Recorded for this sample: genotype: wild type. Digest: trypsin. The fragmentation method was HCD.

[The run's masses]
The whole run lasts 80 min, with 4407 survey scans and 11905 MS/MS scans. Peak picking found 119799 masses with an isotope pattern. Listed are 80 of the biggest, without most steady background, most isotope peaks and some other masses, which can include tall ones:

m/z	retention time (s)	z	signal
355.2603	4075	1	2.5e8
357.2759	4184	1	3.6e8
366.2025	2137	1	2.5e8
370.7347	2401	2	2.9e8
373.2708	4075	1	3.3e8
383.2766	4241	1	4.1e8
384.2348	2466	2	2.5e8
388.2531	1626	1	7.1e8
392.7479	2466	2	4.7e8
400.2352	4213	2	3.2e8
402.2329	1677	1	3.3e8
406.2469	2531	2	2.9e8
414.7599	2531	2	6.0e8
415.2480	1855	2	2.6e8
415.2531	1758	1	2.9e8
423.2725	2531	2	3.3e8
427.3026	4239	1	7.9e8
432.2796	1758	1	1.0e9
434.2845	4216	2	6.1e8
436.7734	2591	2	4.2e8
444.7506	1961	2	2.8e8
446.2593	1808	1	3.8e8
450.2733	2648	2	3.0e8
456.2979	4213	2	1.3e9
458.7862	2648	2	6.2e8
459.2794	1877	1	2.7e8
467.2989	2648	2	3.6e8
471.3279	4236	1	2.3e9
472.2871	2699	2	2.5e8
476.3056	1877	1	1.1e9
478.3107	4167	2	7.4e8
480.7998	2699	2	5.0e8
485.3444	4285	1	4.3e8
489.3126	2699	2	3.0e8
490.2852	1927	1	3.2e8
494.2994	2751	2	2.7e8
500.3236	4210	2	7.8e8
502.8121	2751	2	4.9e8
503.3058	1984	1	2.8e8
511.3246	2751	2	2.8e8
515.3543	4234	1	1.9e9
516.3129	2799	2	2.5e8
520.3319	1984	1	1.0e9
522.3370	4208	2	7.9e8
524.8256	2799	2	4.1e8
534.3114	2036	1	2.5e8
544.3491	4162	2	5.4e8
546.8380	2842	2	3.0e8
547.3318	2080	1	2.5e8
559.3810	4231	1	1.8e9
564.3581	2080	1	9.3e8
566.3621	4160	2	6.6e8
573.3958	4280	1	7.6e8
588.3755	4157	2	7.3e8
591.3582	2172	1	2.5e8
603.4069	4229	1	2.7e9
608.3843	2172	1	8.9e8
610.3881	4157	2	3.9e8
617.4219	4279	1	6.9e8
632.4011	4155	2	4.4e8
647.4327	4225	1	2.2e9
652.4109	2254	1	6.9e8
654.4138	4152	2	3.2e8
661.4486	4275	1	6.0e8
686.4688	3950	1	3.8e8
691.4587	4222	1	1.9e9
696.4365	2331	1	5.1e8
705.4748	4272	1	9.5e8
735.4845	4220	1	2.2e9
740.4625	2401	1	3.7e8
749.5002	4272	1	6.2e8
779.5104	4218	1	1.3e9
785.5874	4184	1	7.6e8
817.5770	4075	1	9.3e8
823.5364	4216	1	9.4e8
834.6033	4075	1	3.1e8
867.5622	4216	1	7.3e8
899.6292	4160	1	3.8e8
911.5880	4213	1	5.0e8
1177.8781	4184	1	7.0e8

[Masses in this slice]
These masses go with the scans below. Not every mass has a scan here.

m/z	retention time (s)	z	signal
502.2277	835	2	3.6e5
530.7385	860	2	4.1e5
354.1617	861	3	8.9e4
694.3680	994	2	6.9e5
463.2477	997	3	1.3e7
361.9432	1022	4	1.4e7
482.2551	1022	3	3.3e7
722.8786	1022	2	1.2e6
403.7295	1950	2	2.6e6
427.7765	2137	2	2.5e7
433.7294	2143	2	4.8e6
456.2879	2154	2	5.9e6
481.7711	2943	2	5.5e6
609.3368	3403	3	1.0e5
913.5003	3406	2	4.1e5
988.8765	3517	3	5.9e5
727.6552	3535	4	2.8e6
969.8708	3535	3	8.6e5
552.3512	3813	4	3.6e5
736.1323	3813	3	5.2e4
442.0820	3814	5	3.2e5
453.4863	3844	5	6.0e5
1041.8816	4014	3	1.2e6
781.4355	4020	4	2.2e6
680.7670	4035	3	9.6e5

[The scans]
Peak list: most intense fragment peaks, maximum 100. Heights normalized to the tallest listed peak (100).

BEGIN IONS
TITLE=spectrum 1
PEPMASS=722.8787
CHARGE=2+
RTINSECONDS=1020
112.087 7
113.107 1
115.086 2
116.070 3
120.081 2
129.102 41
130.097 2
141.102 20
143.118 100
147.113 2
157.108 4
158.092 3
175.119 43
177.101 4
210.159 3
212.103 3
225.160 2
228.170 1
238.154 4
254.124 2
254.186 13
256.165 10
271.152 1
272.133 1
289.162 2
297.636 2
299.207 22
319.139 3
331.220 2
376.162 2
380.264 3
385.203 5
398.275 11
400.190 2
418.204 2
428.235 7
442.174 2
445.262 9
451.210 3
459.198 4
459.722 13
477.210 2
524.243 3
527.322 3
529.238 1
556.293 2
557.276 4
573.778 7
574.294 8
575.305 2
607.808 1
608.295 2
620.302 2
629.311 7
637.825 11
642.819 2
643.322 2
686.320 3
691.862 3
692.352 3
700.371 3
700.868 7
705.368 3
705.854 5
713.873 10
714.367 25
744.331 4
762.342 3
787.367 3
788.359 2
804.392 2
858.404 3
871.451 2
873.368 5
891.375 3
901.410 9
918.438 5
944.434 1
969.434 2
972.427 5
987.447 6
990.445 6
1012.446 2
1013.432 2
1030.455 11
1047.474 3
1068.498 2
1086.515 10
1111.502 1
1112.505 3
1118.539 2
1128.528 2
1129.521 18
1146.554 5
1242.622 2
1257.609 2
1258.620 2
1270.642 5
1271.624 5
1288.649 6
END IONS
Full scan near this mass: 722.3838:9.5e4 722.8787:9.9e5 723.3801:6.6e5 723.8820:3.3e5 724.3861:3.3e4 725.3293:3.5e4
Fragment matches: y1+ +R at 175.119, y2+ +R at 331.220, y3+ +N at 445.262, y6+ +TEE at 804.392, y7+ +N at 918.438, y7++ at 459.722, y8+ +E at 1047.474, y8++ at 524.243, y9+ +V at 1146.554, y9++ at 573.778, y10++ +K at 637.825, b2+ +[Carbamidomethyl]-IK at 299.207, b3+ +V at 398.275, b4+ +E at 527.322, b7+ +NTE at 871.451, b10+ +ENR at 1270.642, y1-H2O+ at 157.108, y1-NH3+ at 158.092, y3-NH3+ at 428.235, y4-H2O+ at 556.293, y4-NH3+ at 557.276, y5-NH3+ at 686.320, y6-NH3+ at 787.367, y7-NH3+ at 901.410, y7-NH3++ at 451.210, y8-NH3+ at 1030.455, y9-H2O+ at 1128.528, y9-NH3+ at 1129.521, y10-NH3+ at 1257.609, y10-NH3++ at 629.311, b3-H2O+ at 380.264, a1+ at 143.118, precursor-H2O++ at 713.873, precursor-NH3++ at 714.367, int(KV) at 228.170, int(NR) at 271.152, int(ENR) at 400.190, int(EENR) at 529.238, imm. R-NH3 at 112.087, y10-NH3+ isotope at 1258.620
Sequence: [Carbamidomethyl]-IKVENTEENRR
How sure: 0.90

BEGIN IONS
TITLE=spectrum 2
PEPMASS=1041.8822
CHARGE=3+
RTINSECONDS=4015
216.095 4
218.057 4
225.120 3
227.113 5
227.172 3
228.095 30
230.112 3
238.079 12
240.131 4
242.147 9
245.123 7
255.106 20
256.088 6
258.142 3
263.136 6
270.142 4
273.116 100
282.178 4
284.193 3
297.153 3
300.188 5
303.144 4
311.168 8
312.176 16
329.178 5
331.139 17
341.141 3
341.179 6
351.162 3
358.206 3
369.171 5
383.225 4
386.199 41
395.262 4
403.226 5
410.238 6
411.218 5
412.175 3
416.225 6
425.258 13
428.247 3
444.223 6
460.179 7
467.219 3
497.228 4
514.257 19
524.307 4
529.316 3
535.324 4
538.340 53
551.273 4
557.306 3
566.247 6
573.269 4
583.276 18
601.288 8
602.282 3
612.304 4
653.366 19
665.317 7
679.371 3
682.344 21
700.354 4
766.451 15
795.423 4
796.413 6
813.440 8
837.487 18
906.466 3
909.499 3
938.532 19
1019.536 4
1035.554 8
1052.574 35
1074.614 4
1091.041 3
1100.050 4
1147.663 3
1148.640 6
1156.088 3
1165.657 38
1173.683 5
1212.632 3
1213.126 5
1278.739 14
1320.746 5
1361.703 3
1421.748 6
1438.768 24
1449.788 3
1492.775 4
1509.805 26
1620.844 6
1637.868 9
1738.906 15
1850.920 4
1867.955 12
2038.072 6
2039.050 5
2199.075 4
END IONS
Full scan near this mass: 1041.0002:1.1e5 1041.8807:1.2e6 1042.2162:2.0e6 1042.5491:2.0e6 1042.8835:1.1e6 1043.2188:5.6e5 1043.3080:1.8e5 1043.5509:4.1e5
Fragment matches: y2+ +HR at 312.176, y3+ +L at 425.258, y4+ +L at 538.340, y5+ +D at 653.366, y6+ +L at 766.451, y7+ +A at 837.487, y8+ +T at 938.532, y9+ +N at 1052.574, y10+ +L at 1165.657, y11+ +I at 1278.739, y12+ +C[Carbamidomethyl] at 1438.768, y13+ +A at 1509.805, y14+ +Q at 1637.868, y15+ +T at 1738.906, y16+ +E at 1867.955, y18+ +GI at 2038.072, y18++ at 1019.536, y20++ +LC[Carbamidomethyl] at 1156.088, y21++ +L at 1212.632, b2+ +[Carbamidomethyl]-SQ at 273.116, b3+ +L at 386.199, b4+ +Q at 514.257, b5+ +S at 601.288, b6+ +V at 700.354, b7+ +L at 813.440, y7-H2O++ at 410.238, y9-NH3+ at 1035.554, y10-NH3+ at 1148.640, y12-NH3+ at 1421.748, y13-NH3+ at 1492.775, y14-NH3+ at 1620.844, y16-NH3+ at 1850.920, y19-NH3++ at 1091.041, b2-H2O+ at 255.106, b2-NH3+ at 256.088, b3-NH3+ at 369.171, b4-NH3+ at 497.228, b5-H2O+ at 583.276, b6-H2O+ at 682.344, b7-H2O+ at 795.423, b7-NH3+ at 796.413, b8-NH3+ at 909.499, a2+ at 245.123, a3+ at 358.206, int(QS) at 216.095, int(C[Carbamidomethyl]G) at 218.057, int(LL) at 227.172, int(TQ) at 230.112, int(QL) at 242.147, int(SVL-H2O) at 282.178, int(SVL) at 300.188, int(LQS-H2O) at 311.168, int(LQS) at 329.178, int(LC[Carbamidomethyl]G) at 331.139, int(LQSV) at 428.247, int(LLC[Carbamidomethyl]G) at 444.223, int(C[Carbamidomethyl]GIE) at 460.179, y21++ isotope at 1213.126
Sequence: [Carbamidomethyl]-SQLQSVLLC[Carbamidomethyl]GIETQAC[Carbamidomethyl]ILNTALDLLHR
How sure: 0.75

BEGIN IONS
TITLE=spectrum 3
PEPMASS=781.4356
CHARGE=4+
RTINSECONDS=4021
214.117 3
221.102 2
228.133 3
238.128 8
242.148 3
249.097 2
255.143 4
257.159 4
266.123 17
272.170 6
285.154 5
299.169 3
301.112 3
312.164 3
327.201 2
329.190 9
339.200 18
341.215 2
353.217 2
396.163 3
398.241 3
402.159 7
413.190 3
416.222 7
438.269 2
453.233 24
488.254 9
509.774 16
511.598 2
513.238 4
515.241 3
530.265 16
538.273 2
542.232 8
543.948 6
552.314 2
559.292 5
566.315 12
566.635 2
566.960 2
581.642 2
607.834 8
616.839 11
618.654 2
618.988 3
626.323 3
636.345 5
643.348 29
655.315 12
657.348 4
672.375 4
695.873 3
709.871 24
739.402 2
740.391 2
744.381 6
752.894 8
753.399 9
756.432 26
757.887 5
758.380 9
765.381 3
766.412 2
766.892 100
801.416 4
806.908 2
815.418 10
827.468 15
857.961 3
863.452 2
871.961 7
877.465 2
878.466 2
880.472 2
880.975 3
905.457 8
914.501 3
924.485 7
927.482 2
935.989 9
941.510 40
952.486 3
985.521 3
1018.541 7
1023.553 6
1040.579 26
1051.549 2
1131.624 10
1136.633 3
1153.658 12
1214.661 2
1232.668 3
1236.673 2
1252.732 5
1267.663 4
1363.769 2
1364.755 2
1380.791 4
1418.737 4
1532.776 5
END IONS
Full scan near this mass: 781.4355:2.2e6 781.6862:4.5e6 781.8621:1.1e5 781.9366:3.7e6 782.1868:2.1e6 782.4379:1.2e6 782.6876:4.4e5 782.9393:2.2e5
Fragment matches: y2+ +PR at 272.170, y3+ +G at 329.190, y4+ +S at 416.222, y5+ +N at 530.265, y6+ +I at 643.348, y7+ +I at 756.432, y8+ +A at 827.468, y9+ +N at 941.510, y10+ +V at 1040.579, y11+ +L at 1153.658, y12+ +V at 1252.732, y13+ +Q at 1380.791, b2+ +H[Carbamidomethyl]A at 266.123, b3+ +F at 413.190, b4+ +E at 542.232, b5+ +I at 655.315, b7+ +IH at 905.457, b7++ at 453.233, b8+ +L at 1018.541, b8++ at 509.774, b9+ +L at 1131.624, b9++ at 566.315, b10+ +T at 1232.668, b10++ at 616.839, b12+ +GE at 1418.737, b12++ at 709.871, b13+ +N at 1532.776, b13++ at 766.892, b13+++ at 511.598, b14++ +P at 815.418, b14+++ at 543.948, b15++ +L at 871.961, b15+++ at 581.642, b16++ +Q at 935.989, b17++ +V at 985.521, b17+++ at 657.348, y2-NH3+ at 255.143, y3-NH3+ at 312.164, y5-NH3+ at 513.238, y6-NH3+ at 626.323, y7-NH3+ at 739.402, y9-NH3+ at 924.485, y10-NH3+ at 1023.553, y11-NH3+ at 1136.633, y13-NH3+ at 1363.769, b10-H2O+ at 1214.661, b10-H2O++ at 607.834, b11-H2O++ at 636.345, b13-H2O++ at 757.887, b13-NH3++ at 758.380, b14-NH3++ at 806.908, b15-NH3++ at 863.452, b16-NH3++ at 927.482, a2+ at 238.128, a7+ at 877.465, int(VN) at 214.117, int(QV) at 228.133, int(LQ) at 242.148, int(VNA) at 285.154, int(NAI) at 299.169, int(GEN) at 301.112, int(LVN) at 327.201, int(PLQ) at 339.200, int(LQV) at 341.215, int(TGEN) at 402.159, int(PLQV) at 438.269
Sequence: H[Carbamidomethyl]AFEIIHLLTGENPLQVLVNAIINSGPR
How sure: 0.55
Other candidates: [Carbamidomethyl]-HAFEIIHLLTGENPLQVLVNAIINSGPR - 0.15
These differ only in where the modification sits.

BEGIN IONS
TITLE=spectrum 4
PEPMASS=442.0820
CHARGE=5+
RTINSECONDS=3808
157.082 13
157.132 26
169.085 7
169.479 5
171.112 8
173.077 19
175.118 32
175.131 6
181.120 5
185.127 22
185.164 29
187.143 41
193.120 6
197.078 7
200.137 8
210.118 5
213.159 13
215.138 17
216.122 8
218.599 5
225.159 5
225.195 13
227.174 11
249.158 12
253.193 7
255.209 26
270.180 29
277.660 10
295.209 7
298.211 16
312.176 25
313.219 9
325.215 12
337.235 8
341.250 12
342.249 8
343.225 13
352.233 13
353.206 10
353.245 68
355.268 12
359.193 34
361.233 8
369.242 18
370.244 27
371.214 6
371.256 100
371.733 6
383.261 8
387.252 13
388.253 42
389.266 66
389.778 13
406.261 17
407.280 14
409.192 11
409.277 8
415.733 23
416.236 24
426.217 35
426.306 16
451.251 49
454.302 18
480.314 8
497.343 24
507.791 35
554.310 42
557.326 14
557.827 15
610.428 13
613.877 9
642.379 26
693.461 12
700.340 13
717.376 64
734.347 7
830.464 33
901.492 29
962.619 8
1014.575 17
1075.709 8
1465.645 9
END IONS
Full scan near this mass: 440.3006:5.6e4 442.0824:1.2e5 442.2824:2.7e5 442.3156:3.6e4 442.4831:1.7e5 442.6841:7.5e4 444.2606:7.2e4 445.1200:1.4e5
Fragment matches: y1+ +R at 175.118, y2+ +H at 312.176, y3+ +N at 426.217, y4+ +K at 554.310, y4++ at 277.660, y5+ +Y at 717.376, y5++ at 359.193, y6+ +L at 830.464, y6++ at 415.733, y7+ +A at 901.492, y7++ at 451.251, y8+ +L at 1014.575, y8++ at 507.791, y9++ +V at 557.326, y10++ +L at 613.877, y11++ +G at 642.379, b2+ +AK at 200.137, b3+ +L at 313.219, b4+ +L at 426.306, b5+ +A at 497.343, b6+ +L at 610.428, y3-NH3+ at 409.192, y5-NH3+ at 700.340, b3-H2O+ at 295.209, b4-NH3+ at 409.277, b5-NH3+ at 480.314, b7-H2O+ at 693.461, b10-H2O+ at 962.619, b11-H2O+ at 1075.709, int(LVG) at 270.180, int(LLA) at 298.211, int(KLL) at 355.268, int(LVGL) at 383.261, y6++ isotope at 416.236, y9++ isotope at 557.827
Sequence: AKLLALTLVGLVLALYKNHR
How sure: 0.99

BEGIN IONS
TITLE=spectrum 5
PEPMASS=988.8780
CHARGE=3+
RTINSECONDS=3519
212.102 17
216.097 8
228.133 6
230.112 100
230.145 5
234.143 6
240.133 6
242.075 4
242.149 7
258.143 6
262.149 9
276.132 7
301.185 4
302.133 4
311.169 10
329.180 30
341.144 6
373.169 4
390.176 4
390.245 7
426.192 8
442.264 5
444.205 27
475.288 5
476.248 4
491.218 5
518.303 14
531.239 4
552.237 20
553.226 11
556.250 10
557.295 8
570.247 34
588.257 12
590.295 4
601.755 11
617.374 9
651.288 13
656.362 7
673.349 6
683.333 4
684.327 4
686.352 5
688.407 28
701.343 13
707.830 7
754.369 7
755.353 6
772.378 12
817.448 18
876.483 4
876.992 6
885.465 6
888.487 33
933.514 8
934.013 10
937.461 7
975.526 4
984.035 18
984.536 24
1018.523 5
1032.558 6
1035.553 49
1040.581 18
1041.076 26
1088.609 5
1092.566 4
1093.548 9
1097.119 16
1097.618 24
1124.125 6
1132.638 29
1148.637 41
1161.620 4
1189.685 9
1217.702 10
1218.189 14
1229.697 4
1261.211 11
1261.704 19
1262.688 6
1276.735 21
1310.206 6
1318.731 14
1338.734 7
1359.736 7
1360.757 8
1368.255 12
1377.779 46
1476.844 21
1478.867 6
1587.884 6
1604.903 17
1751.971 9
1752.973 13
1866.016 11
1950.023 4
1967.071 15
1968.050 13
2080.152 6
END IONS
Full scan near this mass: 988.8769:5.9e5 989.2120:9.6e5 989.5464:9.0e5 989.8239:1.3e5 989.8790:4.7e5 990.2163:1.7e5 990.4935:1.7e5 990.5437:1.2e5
Fragment matches: y2+ +SR at 262.149, y3+ +K at 390.245, y4+ +Q at 518.303, y5+ +V at 617.374, y6+ +A at 688.407, y7+ +E at 817.448, y8+ +A at 888.487, y9+ +F at 1035.553, y10+ +L at 1148.637, y11+ +K at 1276.735, y12+ +T at 1377.779, y13+ +V at 1476.844, y14+ +Q at 1604.903, y15+ +F at 1751.971, y15++ at 876.483, y16+ +N at 1866.016, y16++ at 933.514, y17+ +T at 1967.071, y17++ at 984.035, y18+ +L at 2080.152, y18++ at 1040.581, y19++ +L at 1097.119, y20++ +A at 1132.638, y22++ +GI at 1217.702, y23++ +S at 1261.211, y24++ +D at 1318.731, y25++ +V at 1368.255, b2+ +[Carbamidomethyl]-TA at 230.112, b3+ +V at 329.180, b4+ +D at 444.205, b5+ +S at 531.239, b6+ +G at 588.257, b7+ +I at 701.343, b8+ +A at 772.378, b9+ +L at 885.465, y9-NH3+ at 1018.523, y12-NH3+ at 1360.757, y14-NH3+ at 1587.884, y17-NH3+ at 1950.023, y17-NH3++ at 975.526, y19-NH3++ at 1088.609, y20-NH3++ at 1124.125, y24-NH3++ at 1310.206, y25-NH3++ at 1359.736, b2-H2O+ at 212.102, b3-H2O+ at 311.169, b4-H2O+ at 426.192, b6-H2O+ at 570.247, b7-H2O+ at 683.333, b8-H2O+ at 754.369, a3+ at 301.185, a7+ at 673.349, int(TN) at 216.097, int(QV) at 228.133, int(SGI-H2O) at 240.133, int(GIA) at 242.149, int(SGI) at 258.143, int(FQ) at 276.132, int(VDS) at 302.133, int(AVDS) at 373.169, int(NFQ) at 390.176, int(LLTN) at 442.264, int(LTNF) at 476.248, y15++ isotope at 876.992, y16++ isotope at 934.013, y17++ isotope at 984.536, y18++ isotope at 1041.076, y19++ isotope at 1097.618, y23++ isotope at 1261.704, y15+ isotope at 1752.973
Sequence: [Carbamidomethyl]-TAVDSGIALLTNFQVTKLFAEAVQKSR
How sure: 0.70

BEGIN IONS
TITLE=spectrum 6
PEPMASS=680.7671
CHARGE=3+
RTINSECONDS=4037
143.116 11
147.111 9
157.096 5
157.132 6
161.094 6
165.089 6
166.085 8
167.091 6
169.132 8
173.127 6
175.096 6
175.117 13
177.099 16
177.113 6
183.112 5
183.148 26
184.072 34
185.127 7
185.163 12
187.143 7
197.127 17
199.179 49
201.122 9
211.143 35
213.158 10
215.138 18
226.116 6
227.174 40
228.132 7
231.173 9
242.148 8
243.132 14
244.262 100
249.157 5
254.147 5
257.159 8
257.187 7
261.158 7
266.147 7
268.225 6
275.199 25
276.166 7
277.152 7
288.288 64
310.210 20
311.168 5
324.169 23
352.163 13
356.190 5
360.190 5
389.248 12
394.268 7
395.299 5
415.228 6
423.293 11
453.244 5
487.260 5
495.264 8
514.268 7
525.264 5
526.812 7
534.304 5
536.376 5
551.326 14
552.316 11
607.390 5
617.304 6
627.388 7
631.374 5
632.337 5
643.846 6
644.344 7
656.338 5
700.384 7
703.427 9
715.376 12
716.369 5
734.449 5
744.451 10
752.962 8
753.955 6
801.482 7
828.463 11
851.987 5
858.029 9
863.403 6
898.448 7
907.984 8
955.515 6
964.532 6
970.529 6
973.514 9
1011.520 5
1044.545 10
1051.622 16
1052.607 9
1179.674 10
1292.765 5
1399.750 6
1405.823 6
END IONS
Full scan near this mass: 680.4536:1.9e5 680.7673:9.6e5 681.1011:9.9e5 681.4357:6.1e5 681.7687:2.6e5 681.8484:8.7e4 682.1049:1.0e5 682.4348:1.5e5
Fragment matches: y1+ +R at 175.117, y2+ +T at 276.166, y3+ +L at 389.248, y5+ +LE at 631.374, y6+ +L at 744.451, y8+ +H[Carbamidomethyl]L at 1051.622, y9+ +Q at 1179.674, y10+ +L at 1292.765, y11+ +L at 1405.823, y11++ at 703.427, y12++ +V at 752.962, y14++ +PL at 858.029, b2+ +LL at 227.174, b4+ +VP at 423.293, b5+ +L at 536.376, a2+ at 199.179, a4+ at 395.299
Sequence: LLVPLVLLQH[Carbamidomethyl]LLLELTR
How sure: 0.70

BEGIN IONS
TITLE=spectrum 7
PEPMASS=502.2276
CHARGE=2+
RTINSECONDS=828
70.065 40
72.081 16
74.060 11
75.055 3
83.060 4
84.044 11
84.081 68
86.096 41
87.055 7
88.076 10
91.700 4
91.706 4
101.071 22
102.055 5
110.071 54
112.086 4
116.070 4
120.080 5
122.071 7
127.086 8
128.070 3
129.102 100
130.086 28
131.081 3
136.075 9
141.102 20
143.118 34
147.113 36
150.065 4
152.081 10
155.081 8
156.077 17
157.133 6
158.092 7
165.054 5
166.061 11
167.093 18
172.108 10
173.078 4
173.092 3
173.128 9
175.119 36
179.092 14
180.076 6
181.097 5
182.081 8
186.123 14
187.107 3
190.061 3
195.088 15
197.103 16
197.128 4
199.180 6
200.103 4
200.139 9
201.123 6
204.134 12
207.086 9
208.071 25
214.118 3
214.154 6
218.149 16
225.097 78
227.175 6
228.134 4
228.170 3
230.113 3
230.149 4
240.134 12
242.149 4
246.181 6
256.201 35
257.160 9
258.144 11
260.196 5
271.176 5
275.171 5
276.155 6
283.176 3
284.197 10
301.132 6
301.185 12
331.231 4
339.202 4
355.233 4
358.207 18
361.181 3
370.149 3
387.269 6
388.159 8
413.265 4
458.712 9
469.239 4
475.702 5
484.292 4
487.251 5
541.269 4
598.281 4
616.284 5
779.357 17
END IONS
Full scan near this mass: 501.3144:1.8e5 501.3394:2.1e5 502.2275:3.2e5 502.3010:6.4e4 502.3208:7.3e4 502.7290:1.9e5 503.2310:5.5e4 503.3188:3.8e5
Fragment matches: y1+ +K at 147.113, y2+ +G at 204.134, y3+ +P at 301.185, y4+ +G at 358.207, y5+ +E at 487.251, y6+ +E at 616.284, y7+ +Y at 779.357, y8++ +H at 458.712, b2+ +SH at 225.097, b3+ +Y at 388.159, y1-H2O+ at 129.102, y1-NH3+ at 130.086, y2-H2O+ at 186.123, y2-NH3+ at 187.107, y3-H2O+ at 283.176, y5-H2O+ at 469.239, y6-H2O+ at 598.281, b2-H2O+ at 207.086, b3-H2O+ at 370.149, a2+ at 197.103, imm. P at 70.065, imm. E-H2O at 84.044, imm. K-NH3 at 84.081, imm. E at 102.055, imm. H at 110.071, imm. Y at 136.075
Sequence: SHYEEGPGK
How sure: 0.99

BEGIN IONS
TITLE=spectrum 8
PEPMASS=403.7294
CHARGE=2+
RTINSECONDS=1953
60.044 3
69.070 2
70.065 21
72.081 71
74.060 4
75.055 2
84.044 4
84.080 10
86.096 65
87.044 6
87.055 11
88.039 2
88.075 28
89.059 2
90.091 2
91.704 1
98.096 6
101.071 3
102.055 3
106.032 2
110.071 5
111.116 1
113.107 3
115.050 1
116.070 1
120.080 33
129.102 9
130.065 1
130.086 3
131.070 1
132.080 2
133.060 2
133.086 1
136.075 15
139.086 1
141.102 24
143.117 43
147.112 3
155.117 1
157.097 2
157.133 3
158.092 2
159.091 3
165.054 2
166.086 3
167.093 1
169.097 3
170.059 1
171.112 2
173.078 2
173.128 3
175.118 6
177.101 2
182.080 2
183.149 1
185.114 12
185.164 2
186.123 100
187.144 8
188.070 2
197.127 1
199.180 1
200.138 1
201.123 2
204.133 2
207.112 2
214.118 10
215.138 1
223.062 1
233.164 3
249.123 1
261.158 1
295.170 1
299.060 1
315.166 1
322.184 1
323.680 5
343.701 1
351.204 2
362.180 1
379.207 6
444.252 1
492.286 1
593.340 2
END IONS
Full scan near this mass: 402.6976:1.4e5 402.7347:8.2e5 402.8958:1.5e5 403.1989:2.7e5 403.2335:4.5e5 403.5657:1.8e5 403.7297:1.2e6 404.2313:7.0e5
Fragment matches: y1+ +R at 175.118, y2+ +F at 322.184, y3+ +G at 379.207, y4+ +L at 492.286, y5+ +T at 593.340, b1+ +[Carbamidomethyl]-G at 115.050, b2+ +V at 214.118, b3+ +T at 315.166, y1-NH3+ at 158.092, y3-NH3+ at 362.180, a1+ at 87.055, a2+ at 186.123, int(LG-CO) at 143.117, int(LG) at 171.112, int(VT-CO) at 173.128, int(TL-CO) at 187.144, int(TL-H2O) at 197.127, int(VT) at 201.123, int(TL) at 215.138, imm. V at 72.081, imm. T at 74.060, imm. L/I at 86.096, imm. F at 120.080
Sequence: [Carbamidomethyl]-GVTLGFR
How sure: 0.60

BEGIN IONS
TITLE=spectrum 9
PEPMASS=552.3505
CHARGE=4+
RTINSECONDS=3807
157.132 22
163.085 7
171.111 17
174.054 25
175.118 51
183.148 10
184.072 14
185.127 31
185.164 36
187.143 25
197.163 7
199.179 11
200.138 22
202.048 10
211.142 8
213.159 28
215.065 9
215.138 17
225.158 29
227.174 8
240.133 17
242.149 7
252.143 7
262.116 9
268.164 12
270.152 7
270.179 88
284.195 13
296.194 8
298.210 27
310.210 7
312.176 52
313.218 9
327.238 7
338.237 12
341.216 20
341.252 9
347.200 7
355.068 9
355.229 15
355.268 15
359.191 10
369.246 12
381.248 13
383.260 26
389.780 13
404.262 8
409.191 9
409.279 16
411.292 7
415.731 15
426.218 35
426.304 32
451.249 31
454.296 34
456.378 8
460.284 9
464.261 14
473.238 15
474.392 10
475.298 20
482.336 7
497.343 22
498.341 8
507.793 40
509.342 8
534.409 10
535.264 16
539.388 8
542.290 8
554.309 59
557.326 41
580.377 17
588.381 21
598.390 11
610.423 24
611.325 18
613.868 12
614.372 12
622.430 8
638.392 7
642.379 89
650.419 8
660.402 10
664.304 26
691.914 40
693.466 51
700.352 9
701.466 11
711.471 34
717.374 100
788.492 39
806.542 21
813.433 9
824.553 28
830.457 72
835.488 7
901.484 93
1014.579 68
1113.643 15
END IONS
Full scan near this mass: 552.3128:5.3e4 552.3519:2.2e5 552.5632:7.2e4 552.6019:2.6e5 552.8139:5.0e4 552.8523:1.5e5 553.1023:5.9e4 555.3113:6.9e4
Same neutral mass as scan 4, at another charge and at about the same time. Shared peaks include scan 4's y6++, y7+, y7++, y8+, y8++, y9++, y10++ and y11++.
Fragment matches: y1+ +R at 175.118, y2+ +H at 312.176, y3+ +N at 426.218, y4+ +K at 554.309, y5+ +Y at 717.374, y5++ at 359.191, y6+ +L at 830.457, y6++ at 415.731, y7+ +A at 901.484, y7++ at 451.249, y8+ +L at 1014.579, y8++ at 507.793, y9+ +V at 1113.643, y9++ at 557.326, y10++ +L at 613.868, y11++ +G at 642.379, y12++ +V at 691.914, b2+ +AK at 200.138, b3+ +L at 313.218, b4+ +L at 426.304, b5+ +A at 497.343, b6+ +L at 610.423, b7+ +T at 711.471, b8+ +L at 824.553, y3-NH3+ at 409.191, y5-NH3+ at 700.352, y6-NH3+ at 813.433, b3-NH3+ at 296.194, b4-NH3+ at 409.279, b7-H2O+ at 693.466, b8-H2O+ at 806.542, b12-NH3++ at 588.381, int(LA-CO) at 157.132, int(GL) at 171.111, int(LA) at 185.127, int(LV-CO) at 185.164, int(LT-CO) at 187.143, int(LL-CO) at 199.179, int(LV) at 213.159, int(LT) at 215.138, int(LL) at 227.174, int(LVG) at 270.179, int(VLA) at 284.195, int(LLA) at 298.210, int(KLL) at 355.268, int(VGLV) at 369.246, int(LVGL) at 383.260, int(LLAL) at 411.292, y10++ isotope at 614.372
Sequence: AKLLALTLVGLVLALYKNHR
How sure: 0.99

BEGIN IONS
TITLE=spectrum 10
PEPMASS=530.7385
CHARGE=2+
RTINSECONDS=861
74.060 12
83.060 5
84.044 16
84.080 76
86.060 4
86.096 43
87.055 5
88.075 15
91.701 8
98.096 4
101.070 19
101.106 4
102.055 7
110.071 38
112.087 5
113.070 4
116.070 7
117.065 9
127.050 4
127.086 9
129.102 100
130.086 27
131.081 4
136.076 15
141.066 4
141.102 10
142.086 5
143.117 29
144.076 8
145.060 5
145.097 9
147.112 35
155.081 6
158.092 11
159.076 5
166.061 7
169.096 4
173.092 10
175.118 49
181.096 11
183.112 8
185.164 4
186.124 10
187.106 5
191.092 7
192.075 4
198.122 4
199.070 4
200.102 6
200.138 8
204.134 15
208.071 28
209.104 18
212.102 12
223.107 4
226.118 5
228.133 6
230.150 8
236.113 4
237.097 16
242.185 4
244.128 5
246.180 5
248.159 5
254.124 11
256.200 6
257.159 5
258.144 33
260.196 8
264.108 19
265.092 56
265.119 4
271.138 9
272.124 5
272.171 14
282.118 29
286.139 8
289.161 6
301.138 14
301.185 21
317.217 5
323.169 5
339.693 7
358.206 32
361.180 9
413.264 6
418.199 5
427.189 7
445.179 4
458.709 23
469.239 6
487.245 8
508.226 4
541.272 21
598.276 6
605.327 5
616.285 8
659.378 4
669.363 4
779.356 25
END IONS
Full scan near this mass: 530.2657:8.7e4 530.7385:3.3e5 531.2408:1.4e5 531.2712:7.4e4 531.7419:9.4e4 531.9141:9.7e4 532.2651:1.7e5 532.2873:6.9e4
Relative to scan 7, this peptide measures about 57.02 Da heavier. Shared peaks include scan 7's y1+, y2+, y3+, y4+, y5+, y6+, y7+ and y8++. Moved by the same mass: that scan's b2+ to 282.118, b3+ to 445.179.
Fragment matches: y1+ +K at 147.112, y2+ +G at 204.134, y3+ +P at 301.185, y4+ +G at 358.206, y5+ +E at 487.245, y5++ at 244.128, y6+ +E at 616.285, y7+ +Y at 779.356, y8++ +H at 458.709, b1+ +[Carbamidomethyl]-S at 145.060, b2+ +H at 282.118, b3+ +Y at 445.179, y1-H2O+ at 129.102, y1-NH3+ at 130.086, y2-H2O+ at 186.124, y2-NH3+ at 187.106, y5-H2O+ at 469.239, y6-H2O+ at 598.276, b2-H2O+ at 264.108, a1+ at 117.065, a2+ at 254.124, int(GPG) at 212.102, imm. E-H2O at 84.044, imm. K-NH3 at 84.080, imm. K at 101.106, imm. E at 102.055, imm. H at 110.071, imm. Y at 136.076
Sequence: [Carbamidomethyl]-SHYEEGPGK
How sure: 0.90

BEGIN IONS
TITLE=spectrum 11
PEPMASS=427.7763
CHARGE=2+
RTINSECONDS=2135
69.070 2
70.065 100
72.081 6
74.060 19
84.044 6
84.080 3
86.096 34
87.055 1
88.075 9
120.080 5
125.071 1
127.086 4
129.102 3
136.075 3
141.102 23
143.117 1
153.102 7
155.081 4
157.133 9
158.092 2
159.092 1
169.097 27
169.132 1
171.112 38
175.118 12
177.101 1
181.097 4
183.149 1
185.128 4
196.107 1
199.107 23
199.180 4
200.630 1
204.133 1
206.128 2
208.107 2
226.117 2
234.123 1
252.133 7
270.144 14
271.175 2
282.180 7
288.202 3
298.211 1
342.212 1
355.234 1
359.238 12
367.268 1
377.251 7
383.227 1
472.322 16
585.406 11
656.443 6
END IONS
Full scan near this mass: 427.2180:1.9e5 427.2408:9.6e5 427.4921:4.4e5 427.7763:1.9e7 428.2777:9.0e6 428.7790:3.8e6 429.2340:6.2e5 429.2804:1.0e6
Fragment matches: y1+ +R at 175.118, y2+ +L at 288.202, y3+ +A at 359.238, y4+ +I at 472.322, y5+ +L at 585.406, y6+ +A at 656.443, y7++ +P at 377.251, b2+ +TP at 199.107, b3+ +A at 270.144, b4+ +L at 383.227, y1-NH3+ at 158.092, y2-NH3+ at 271.175, y3-NH3+ at 342.212, b2-H2O+ at 181.097, b3-H2O+ at 252.133, a1+ at 74.060, a2+ at 171.112, a4+ at 355.234, int(PA-CO) at 141.102, int(AL-CO) at 157.133, int(PA) at 169.097, int(AL) at 185.128, int(PAL) at 282.180, int(ALI) at 298.211, imm. P at 70.065, imm. L/I at 86.096
Sequence: TPALIALR
How sure: 0.70
Other candidates: TPALIAIR - 0.30
The I/L forms fit the peaks equally well.

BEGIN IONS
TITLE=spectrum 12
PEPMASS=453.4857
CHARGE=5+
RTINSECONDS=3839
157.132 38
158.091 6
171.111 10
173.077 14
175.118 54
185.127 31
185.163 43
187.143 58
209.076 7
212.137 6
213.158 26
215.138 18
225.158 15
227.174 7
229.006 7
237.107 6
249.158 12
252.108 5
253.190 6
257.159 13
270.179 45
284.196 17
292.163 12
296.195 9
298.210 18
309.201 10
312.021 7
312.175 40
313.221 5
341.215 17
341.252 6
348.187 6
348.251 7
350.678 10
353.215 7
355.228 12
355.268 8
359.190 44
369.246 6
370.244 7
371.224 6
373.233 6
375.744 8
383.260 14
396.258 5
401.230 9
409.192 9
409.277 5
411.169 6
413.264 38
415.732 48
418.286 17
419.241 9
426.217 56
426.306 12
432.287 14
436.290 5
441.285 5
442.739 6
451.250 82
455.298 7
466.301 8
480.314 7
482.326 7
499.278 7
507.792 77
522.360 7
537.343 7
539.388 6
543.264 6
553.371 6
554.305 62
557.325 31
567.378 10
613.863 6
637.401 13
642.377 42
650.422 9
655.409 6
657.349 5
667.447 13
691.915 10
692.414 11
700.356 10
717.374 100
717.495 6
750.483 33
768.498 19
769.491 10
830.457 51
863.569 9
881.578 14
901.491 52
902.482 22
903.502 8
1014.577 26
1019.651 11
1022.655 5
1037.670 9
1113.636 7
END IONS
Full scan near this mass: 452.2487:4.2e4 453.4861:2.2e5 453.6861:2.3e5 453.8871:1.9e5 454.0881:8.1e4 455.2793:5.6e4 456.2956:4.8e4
Compared with scan 4, this peptide measures about 57.02 Da heavier. Recurring here: scan 4's y6++, y7+, y7++, y8+, y8++, y9++, y10++ and y11++. Shifted by that mass: that scan's b2+ to 257.159, b3+ to 370.244, b6+ to 667.447.
Fragment matches: y1+ +R at 175.118, y2+ +H at 312.175, y3+ +N at 426.217, y4+ +K at 554.305, y5+ +Y at 717.374, y5++ at 359.190, y6+ +L at 830.457, y6++ at 415.732, y7+ +A at 901.491, y7++ at 451.250, y8+ +L at 1014.577, y8++ at 507.792, y9+ +V at 1113.636, y9++ at 557.325, y10++ +L at 613.863, y11++ +G at 642.377, y12++ +V at 691.915, b2+ +[Carbamidomethyl]-AK at 257.159, b3+ +L at 370.244, b6+ +LAL at 667.447, b7+ +T at 768.498, b8+ +L at 881.578, b10+ +VG at 1037.670, y1-NH3+ at 158.091, y3-NH3+ at 409.192, y5-NH3++ at 350.678, y7-NH3++ at 442.739, y8-NH3++ at 499.278, b3-NH3+ at 353.215, b4-NH3+ at 466.301, b6-NH3+ at 650.422, b7-H2O+ at 750.483, b7-H2O++ at 375.744, b8-H2O+ at 863.569, b8-H2O++ at 432.287, b10-H2O+ at 1019.651, int(LA-CO) at 157.132, int(GL) at 171.111, int(LA) at 185.127, int(LV-CO) at 185.163, int(LT-CO) at 187.143, int(LV) at 213.158, int(LT) at 215.138, int(LL) at 227.174, int(NH) at 252.108, int(LVG) at 270.179, int(VLA) at 284.196, int(YK) at 292.163, int(LLA) at 298.210, int(ALY) at 348.187, int(KLL) at 355.268, int(VGLV) at 369.246, int(TLVG) at 371.224, int(LVGL) at 383.260, int(KLLA) at 426.306, int(YKNH) at 543.264, y12++ isotope at 692.414
Sequence: [Carbamidomethyl]-AKLLALTLVGLVLALYKNHR
How sure: 0.70

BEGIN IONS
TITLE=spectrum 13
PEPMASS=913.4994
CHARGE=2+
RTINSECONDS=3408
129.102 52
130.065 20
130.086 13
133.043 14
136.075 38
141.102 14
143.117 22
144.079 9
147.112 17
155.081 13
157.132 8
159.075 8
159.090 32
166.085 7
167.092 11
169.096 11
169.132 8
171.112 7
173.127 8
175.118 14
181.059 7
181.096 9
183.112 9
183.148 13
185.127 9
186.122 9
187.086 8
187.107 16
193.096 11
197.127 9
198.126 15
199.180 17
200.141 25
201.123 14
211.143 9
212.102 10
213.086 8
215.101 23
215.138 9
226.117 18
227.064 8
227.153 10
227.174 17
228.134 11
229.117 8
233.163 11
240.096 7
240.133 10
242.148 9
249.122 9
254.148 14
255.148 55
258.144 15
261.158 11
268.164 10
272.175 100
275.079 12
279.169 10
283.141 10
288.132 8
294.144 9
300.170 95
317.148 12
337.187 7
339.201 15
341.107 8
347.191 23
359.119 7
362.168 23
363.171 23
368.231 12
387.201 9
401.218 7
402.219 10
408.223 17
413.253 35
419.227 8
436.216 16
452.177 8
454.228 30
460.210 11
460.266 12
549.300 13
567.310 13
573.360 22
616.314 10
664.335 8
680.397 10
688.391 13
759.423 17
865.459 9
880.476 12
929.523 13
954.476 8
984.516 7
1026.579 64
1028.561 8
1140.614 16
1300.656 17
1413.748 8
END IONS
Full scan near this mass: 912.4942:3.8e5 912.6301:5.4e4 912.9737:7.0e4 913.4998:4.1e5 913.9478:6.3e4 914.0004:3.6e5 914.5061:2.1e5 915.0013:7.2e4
Fragment matches: y1+ +K at 147.112, y3+ +AE at 347.191, y5+ +LI at 573.360, y6+ +D at 688.391, y7+ +A at 759.423, y9+ +GL at 929.523, y10+ +P at 1026.579, y11+ +N at 1140.614, y12+ +C[Carbamidomethyl] at 1300.656, y13+ +L at 1413.748, b2+ +WL at 300.170, b3+ +L at 413.253, b8+ at 954.476, y1-H2O+ at 129.102, y1-NH3+ at 130.086, y2-H2O+ at 258.144, a2+ at 272.175, int(GLA) at 242.148, int(PGL) at 268.164, int(PGLA) at 339.201, int(PGLAD) at 454.228, int(PGLADL) at 567.310, imm. C(cam) at 133.043, imm. W at 159.090
Sequence: WLLLC[Carbamidomethyl]NPGLADLIAEK
How sure: 0.99

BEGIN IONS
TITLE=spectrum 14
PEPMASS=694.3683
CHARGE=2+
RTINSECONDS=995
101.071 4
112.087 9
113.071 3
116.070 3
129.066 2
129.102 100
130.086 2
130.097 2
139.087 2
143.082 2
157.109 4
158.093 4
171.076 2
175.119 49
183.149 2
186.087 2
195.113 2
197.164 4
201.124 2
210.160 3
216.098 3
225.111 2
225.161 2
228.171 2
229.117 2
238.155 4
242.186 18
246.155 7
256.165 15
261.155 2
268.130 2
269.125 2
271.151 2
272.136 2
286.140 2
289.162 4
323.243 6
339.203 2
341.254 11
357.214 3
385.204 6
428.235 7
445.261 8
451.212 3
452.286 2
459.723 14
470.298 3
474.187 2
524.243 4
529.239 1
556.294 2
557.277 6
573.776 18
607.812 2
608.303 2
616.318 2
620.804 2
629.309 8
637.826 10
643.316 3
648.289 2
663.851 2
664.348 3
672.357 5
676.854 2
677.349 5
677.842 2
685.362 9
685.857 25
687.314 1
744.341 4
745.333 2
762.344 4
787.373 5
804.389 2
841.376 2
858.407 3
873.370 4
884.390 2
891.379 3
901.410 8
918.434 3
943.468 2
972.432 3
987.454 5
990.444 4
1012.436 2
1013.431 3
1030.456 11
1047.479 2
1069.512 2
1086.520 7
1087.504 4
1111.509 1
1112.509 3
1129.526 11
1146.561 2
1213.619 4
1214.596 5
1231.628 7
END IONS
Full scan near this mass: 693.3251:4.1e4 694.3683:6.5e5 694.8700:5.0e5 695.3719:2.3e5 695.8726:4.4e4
Against scan 1, the neutral mass is about 57.02 Da lighter. The peaks in common include that scan's y6+, y7+, y7++, y8+, y8++, y9+, y9++ and y10++. Shifted by that mass: that scan's b2+ to 242.186, b3+ to 341.254, b4+ to 470.298, b10+ to 1213.619.
Fragment matches: y1+ +R at 175.119, y3+ +NR at 445.261, y6+ +TEE at 804.389, y7+ +N at 918.434, y7++ at 459.723, y8+ +E at 1047.479, y8++ at 524.243, y9+ +V at 1146.561, y9++ at 573.776, y10++ +K at 637.826, b2+ +IK at 242.186, b3+ +V at 341.254, b4+ +E at 470.298, b8+ at 943.468, b10+ +NR at 1213.619, y1-H2O+ at 157.109, y1-NH3+ at 158.093, y3-NH3+ at 428.235, y4-H2O+ at 556.294, y4-NH3+ at 557.277, y6-NH3+ at 787.373, y7-NH3+ at 901.410, y7-NH3++ at 451.212, y8-NH3+ at 1030.456, y9-NH3+ at 1129.526, y10-NH3++ at 629.309, b2-NH3+ at 225.161, b3-H2O+ at 323.243, b4-H2O+ at 452.286, precursor-H2O++ at 685.362, precursor-NH3++ at 685.857, int(VE-CO) at 201.124, int(NT) at 216.098, int(KV) at 228.171, int(VE) at 229.117, int(NR) at 271.151, int(KVE-H2O) at 339.203, int(KVE) at 357.214, int(EENR) at 529.239, imm. R-NH3 at 112.087
Sequence: IKVENTEENRR
How sure: 0.99

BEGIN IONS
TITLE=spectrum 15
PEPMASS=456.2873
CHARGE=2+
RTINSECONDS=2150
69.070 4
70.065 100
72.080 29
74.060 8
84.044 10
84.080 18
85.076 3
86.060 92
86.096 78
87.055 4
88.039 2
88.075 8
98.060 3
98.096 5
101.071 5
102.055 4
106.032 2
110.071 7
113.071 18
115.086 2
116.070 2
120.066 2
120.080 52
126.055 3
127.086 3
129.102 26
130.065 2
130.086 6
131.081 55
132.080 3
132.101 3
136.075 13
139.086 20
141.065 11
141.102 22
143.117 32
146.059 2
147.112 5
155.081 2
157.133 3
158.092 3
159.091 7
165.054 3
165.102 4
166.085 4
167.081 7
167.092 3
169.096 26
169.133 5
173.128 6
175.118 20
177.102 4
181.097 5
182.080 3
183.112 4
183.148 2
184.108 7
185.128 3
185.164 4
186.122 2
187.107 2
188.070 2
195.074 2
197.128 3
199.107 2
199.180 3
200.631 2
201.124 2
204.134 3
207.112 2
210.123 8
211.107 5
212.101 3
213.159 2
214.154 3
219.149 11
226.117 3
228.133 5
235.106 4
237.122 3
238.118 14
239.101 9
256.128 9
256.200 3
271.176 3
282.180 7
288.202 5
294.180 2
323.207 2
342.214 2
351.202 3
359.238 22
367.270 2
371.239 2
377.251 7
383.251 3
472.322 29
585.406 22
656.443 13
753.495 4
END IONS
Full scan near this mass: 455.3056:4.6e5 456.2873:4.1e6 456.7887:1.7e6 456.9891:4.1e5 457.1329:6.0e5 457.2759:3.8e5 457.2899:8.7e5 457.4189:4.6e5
Fragment matches: y1+ +R at 175.118, y2+ +L at 288.202, y3+ +A at 359.238, y4+ +I at 472.322, y5+ +L at 585.406, y6+ +A at 656.443, y7+ +P at 753.495, y7++ at 377.251, b2+ +[Carbamidomethyl]-TP at 256.128, y1-NH3+ at 158.092, y2-NH3+ at 271.176, y3-NH3+ at 342.214, b2-H2O+ at 238.118, a1+ at 131.081, a2+ at 228.133, int(PAL) at 282.180, imm. P at 70.065, imm. T at 74.060, imm. L/I at 86.096
Sequence: [Carbamidomethyl]-TPALIALR
How sure: 0.60
Other candidates: [Carbamidomethyl]-TPALIAIR - 0.25
The I/L forms fit the peaks equally well.

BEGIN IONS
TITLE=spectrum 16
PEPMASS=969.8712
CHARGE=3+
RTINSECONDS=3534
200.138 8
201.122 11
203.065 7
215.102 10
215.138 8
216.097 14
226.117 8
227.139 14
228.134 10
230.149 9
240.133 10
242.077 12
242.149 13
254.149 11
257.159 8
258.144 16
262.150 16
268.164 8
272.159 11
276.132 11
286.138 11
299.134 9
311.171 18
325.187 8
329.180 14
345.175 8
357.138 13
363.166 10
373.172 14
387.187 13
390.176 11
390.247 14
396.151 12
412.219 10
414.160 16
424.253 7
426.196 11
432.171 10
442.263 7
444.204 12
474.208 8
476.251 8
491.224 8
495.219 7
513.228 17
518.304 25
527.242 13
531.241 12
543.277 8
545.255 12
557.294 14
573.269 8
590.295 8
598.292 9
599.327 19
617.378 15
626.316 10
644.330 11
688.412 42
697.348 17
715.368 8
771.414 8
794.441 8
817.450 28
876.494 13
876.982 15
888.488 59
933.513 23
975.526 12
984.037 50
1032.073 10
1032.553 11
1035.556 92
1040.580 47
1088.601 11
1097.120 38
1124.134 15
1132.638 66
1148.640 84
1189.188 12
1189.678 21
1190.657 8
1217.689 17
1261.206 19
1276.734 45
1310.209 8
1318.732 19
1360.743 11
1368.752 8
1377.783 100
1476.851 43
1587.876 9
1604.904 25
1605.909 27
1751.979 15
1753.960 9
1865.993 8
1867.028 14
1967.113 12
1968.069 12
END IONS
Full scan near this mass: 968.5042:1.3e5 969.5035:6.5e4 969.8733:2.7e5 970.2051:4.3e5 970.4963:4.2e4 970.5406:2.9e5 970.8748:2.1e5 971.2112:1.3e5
Fragment matches: y2+ +SR at 262.150, y3+ +K at 390.247, y4+ +Q at 518.304, y5+ +V at 617.378, y6+ +A at 688.412, y7+ +E at 817.450, y8+ +A at 888.488, y9+ +F at 1035.556, y10+ +L at 1148.640, y11+ +K at 1276.734, y12+ +T at 1377.783, y13+ +V at 1476.851, y14+ +Q at 1604.904, y15+ +F at 1751.979, y15++ at 876.494, y16++ +N at 933.513, y17++ +T at 984.037, y18++ +L at 1040.580, y19++ +L at 1097.120, y20++ +A at 1132.638, y21++ +I at 1189.188, y22++ +G at 1217.689, y23++ +S at 1261.206, y24++ +D at 1318.732, b3+ +TAV at 272.159, b4+ +D at 387.187, b6+ +SG at 531.241, b7+ +I at 644.330, b8+ +A at 715.368, y12-NH3+ at 1360.743, y14-NH3+ at 1587.876, y14-NH3++ at 794.441, y17-NH3++ at 975.526, y18-NH3++ at 1032.073, y19-NH3++ at 1088.601, y20-NH3++ at 1124.134, y24-NH3++ at 1310.209, b3-H2O+ at 254.149, b6-H2O+ at 513.228, b7-H2O+ at 626.316, b8-H2O+ at 697.348, int(QV-CO) at 200.138, int(VT) at 201.122, int(DS) at 203.065, int(VD) at 215.102, int(LT) at 215.138, int(TN) at 216.097, int(QV) at 228.134, int(TK) at 230.149, int(SGI-H2O) at 240.133, int(GIA) at 242.149, int(QK) at 257.159, int(SGI) at 258.144, int(FQ) at 276.132, int(AVD) at 286.138, int(LTN-H2O) at 311.171, int(LTN) at 329.180, int(TNF) at 363.166, int(AVDS) at 373.172, int(NFQ) at 390.176, int(LLTN) at 442.263, int(LTNF) at 476.251, int(TNFQ) at 491.224, y14+ isotope at 1605.909
Sequence: TAVDSGIALLTNFQVTKLFAEAVQKSR
How sure: 0.99

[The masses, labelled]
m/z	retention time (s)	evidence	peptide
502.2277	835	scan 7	SHYEEGPGK
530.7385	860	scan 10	[Carbamidomethyl]-SHYEEGPGK
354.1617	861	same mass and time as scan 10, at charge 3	[Carbamidomethyl]-SHYEEGPGK
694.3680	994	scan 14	IKVENTEENRR
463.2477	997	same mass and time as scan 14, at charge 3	IKVENTEENRR
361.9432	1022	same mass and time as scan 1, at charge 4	[Carbamidomethyl]-IKVENTEENRR
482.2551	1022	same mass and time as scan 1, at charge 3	[Carbamidomethyl]-IKVENTEENRR
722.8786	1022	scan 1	[Carbamidomethyl]-IKVENTEENRR
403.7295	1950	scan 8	[Carbamidomethyl]-GVTLGFR (uncertain)
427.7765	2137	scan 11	TPALIALR (I or L uncertain)
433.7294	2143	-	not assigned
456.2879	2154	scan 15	[Carbamidomethyl]-TPALIALR (I or L uncertain)
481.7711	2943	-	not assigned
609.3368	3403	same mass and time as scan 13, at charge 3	WLLLC[Carbamidomethyl]NPGLADLIAEK
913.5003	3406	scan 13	WLLLC[Carbamidomethyl]NPGLADLIAEK
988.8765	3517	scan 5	[Carbamidomethyl]-TAVDSGIALLTNFQVTKLFAEAVQKSR (uncertain)
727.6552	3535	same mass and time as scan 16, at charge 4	TAVDSGIALLTNFQVTKLFAEAVQKSR
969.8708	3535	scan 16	TAVDSGIALLTNFQVTKLFAEAVQKSR
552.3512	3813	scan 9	AKLLALTLVGLVLALYKNHR
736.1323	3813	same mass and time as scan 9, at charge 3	AKLLALTLVGLVLALYKNHR
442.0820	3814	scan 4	AKLLALTLVGLVLALYKNHR
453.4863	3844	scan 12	[Carbamidomethyl]-AKLLALTLVGLVLALYKNHR (uncertain)
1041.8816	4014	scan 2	[Carbamidomethyl]-SQLQSVLLC[Carbamidomethyl]GIETQAC[Carbamidomethyl]ILNTALDLLHR (uncertain)
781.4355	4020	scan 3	H[Carbamidomethyl]AFEIIHLLTGENPLQVLVNAIINSGPR (uncertain)
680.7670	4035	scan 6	LLVPLVLLQH[Carbamidomethyl]LLLELTR (uncertain)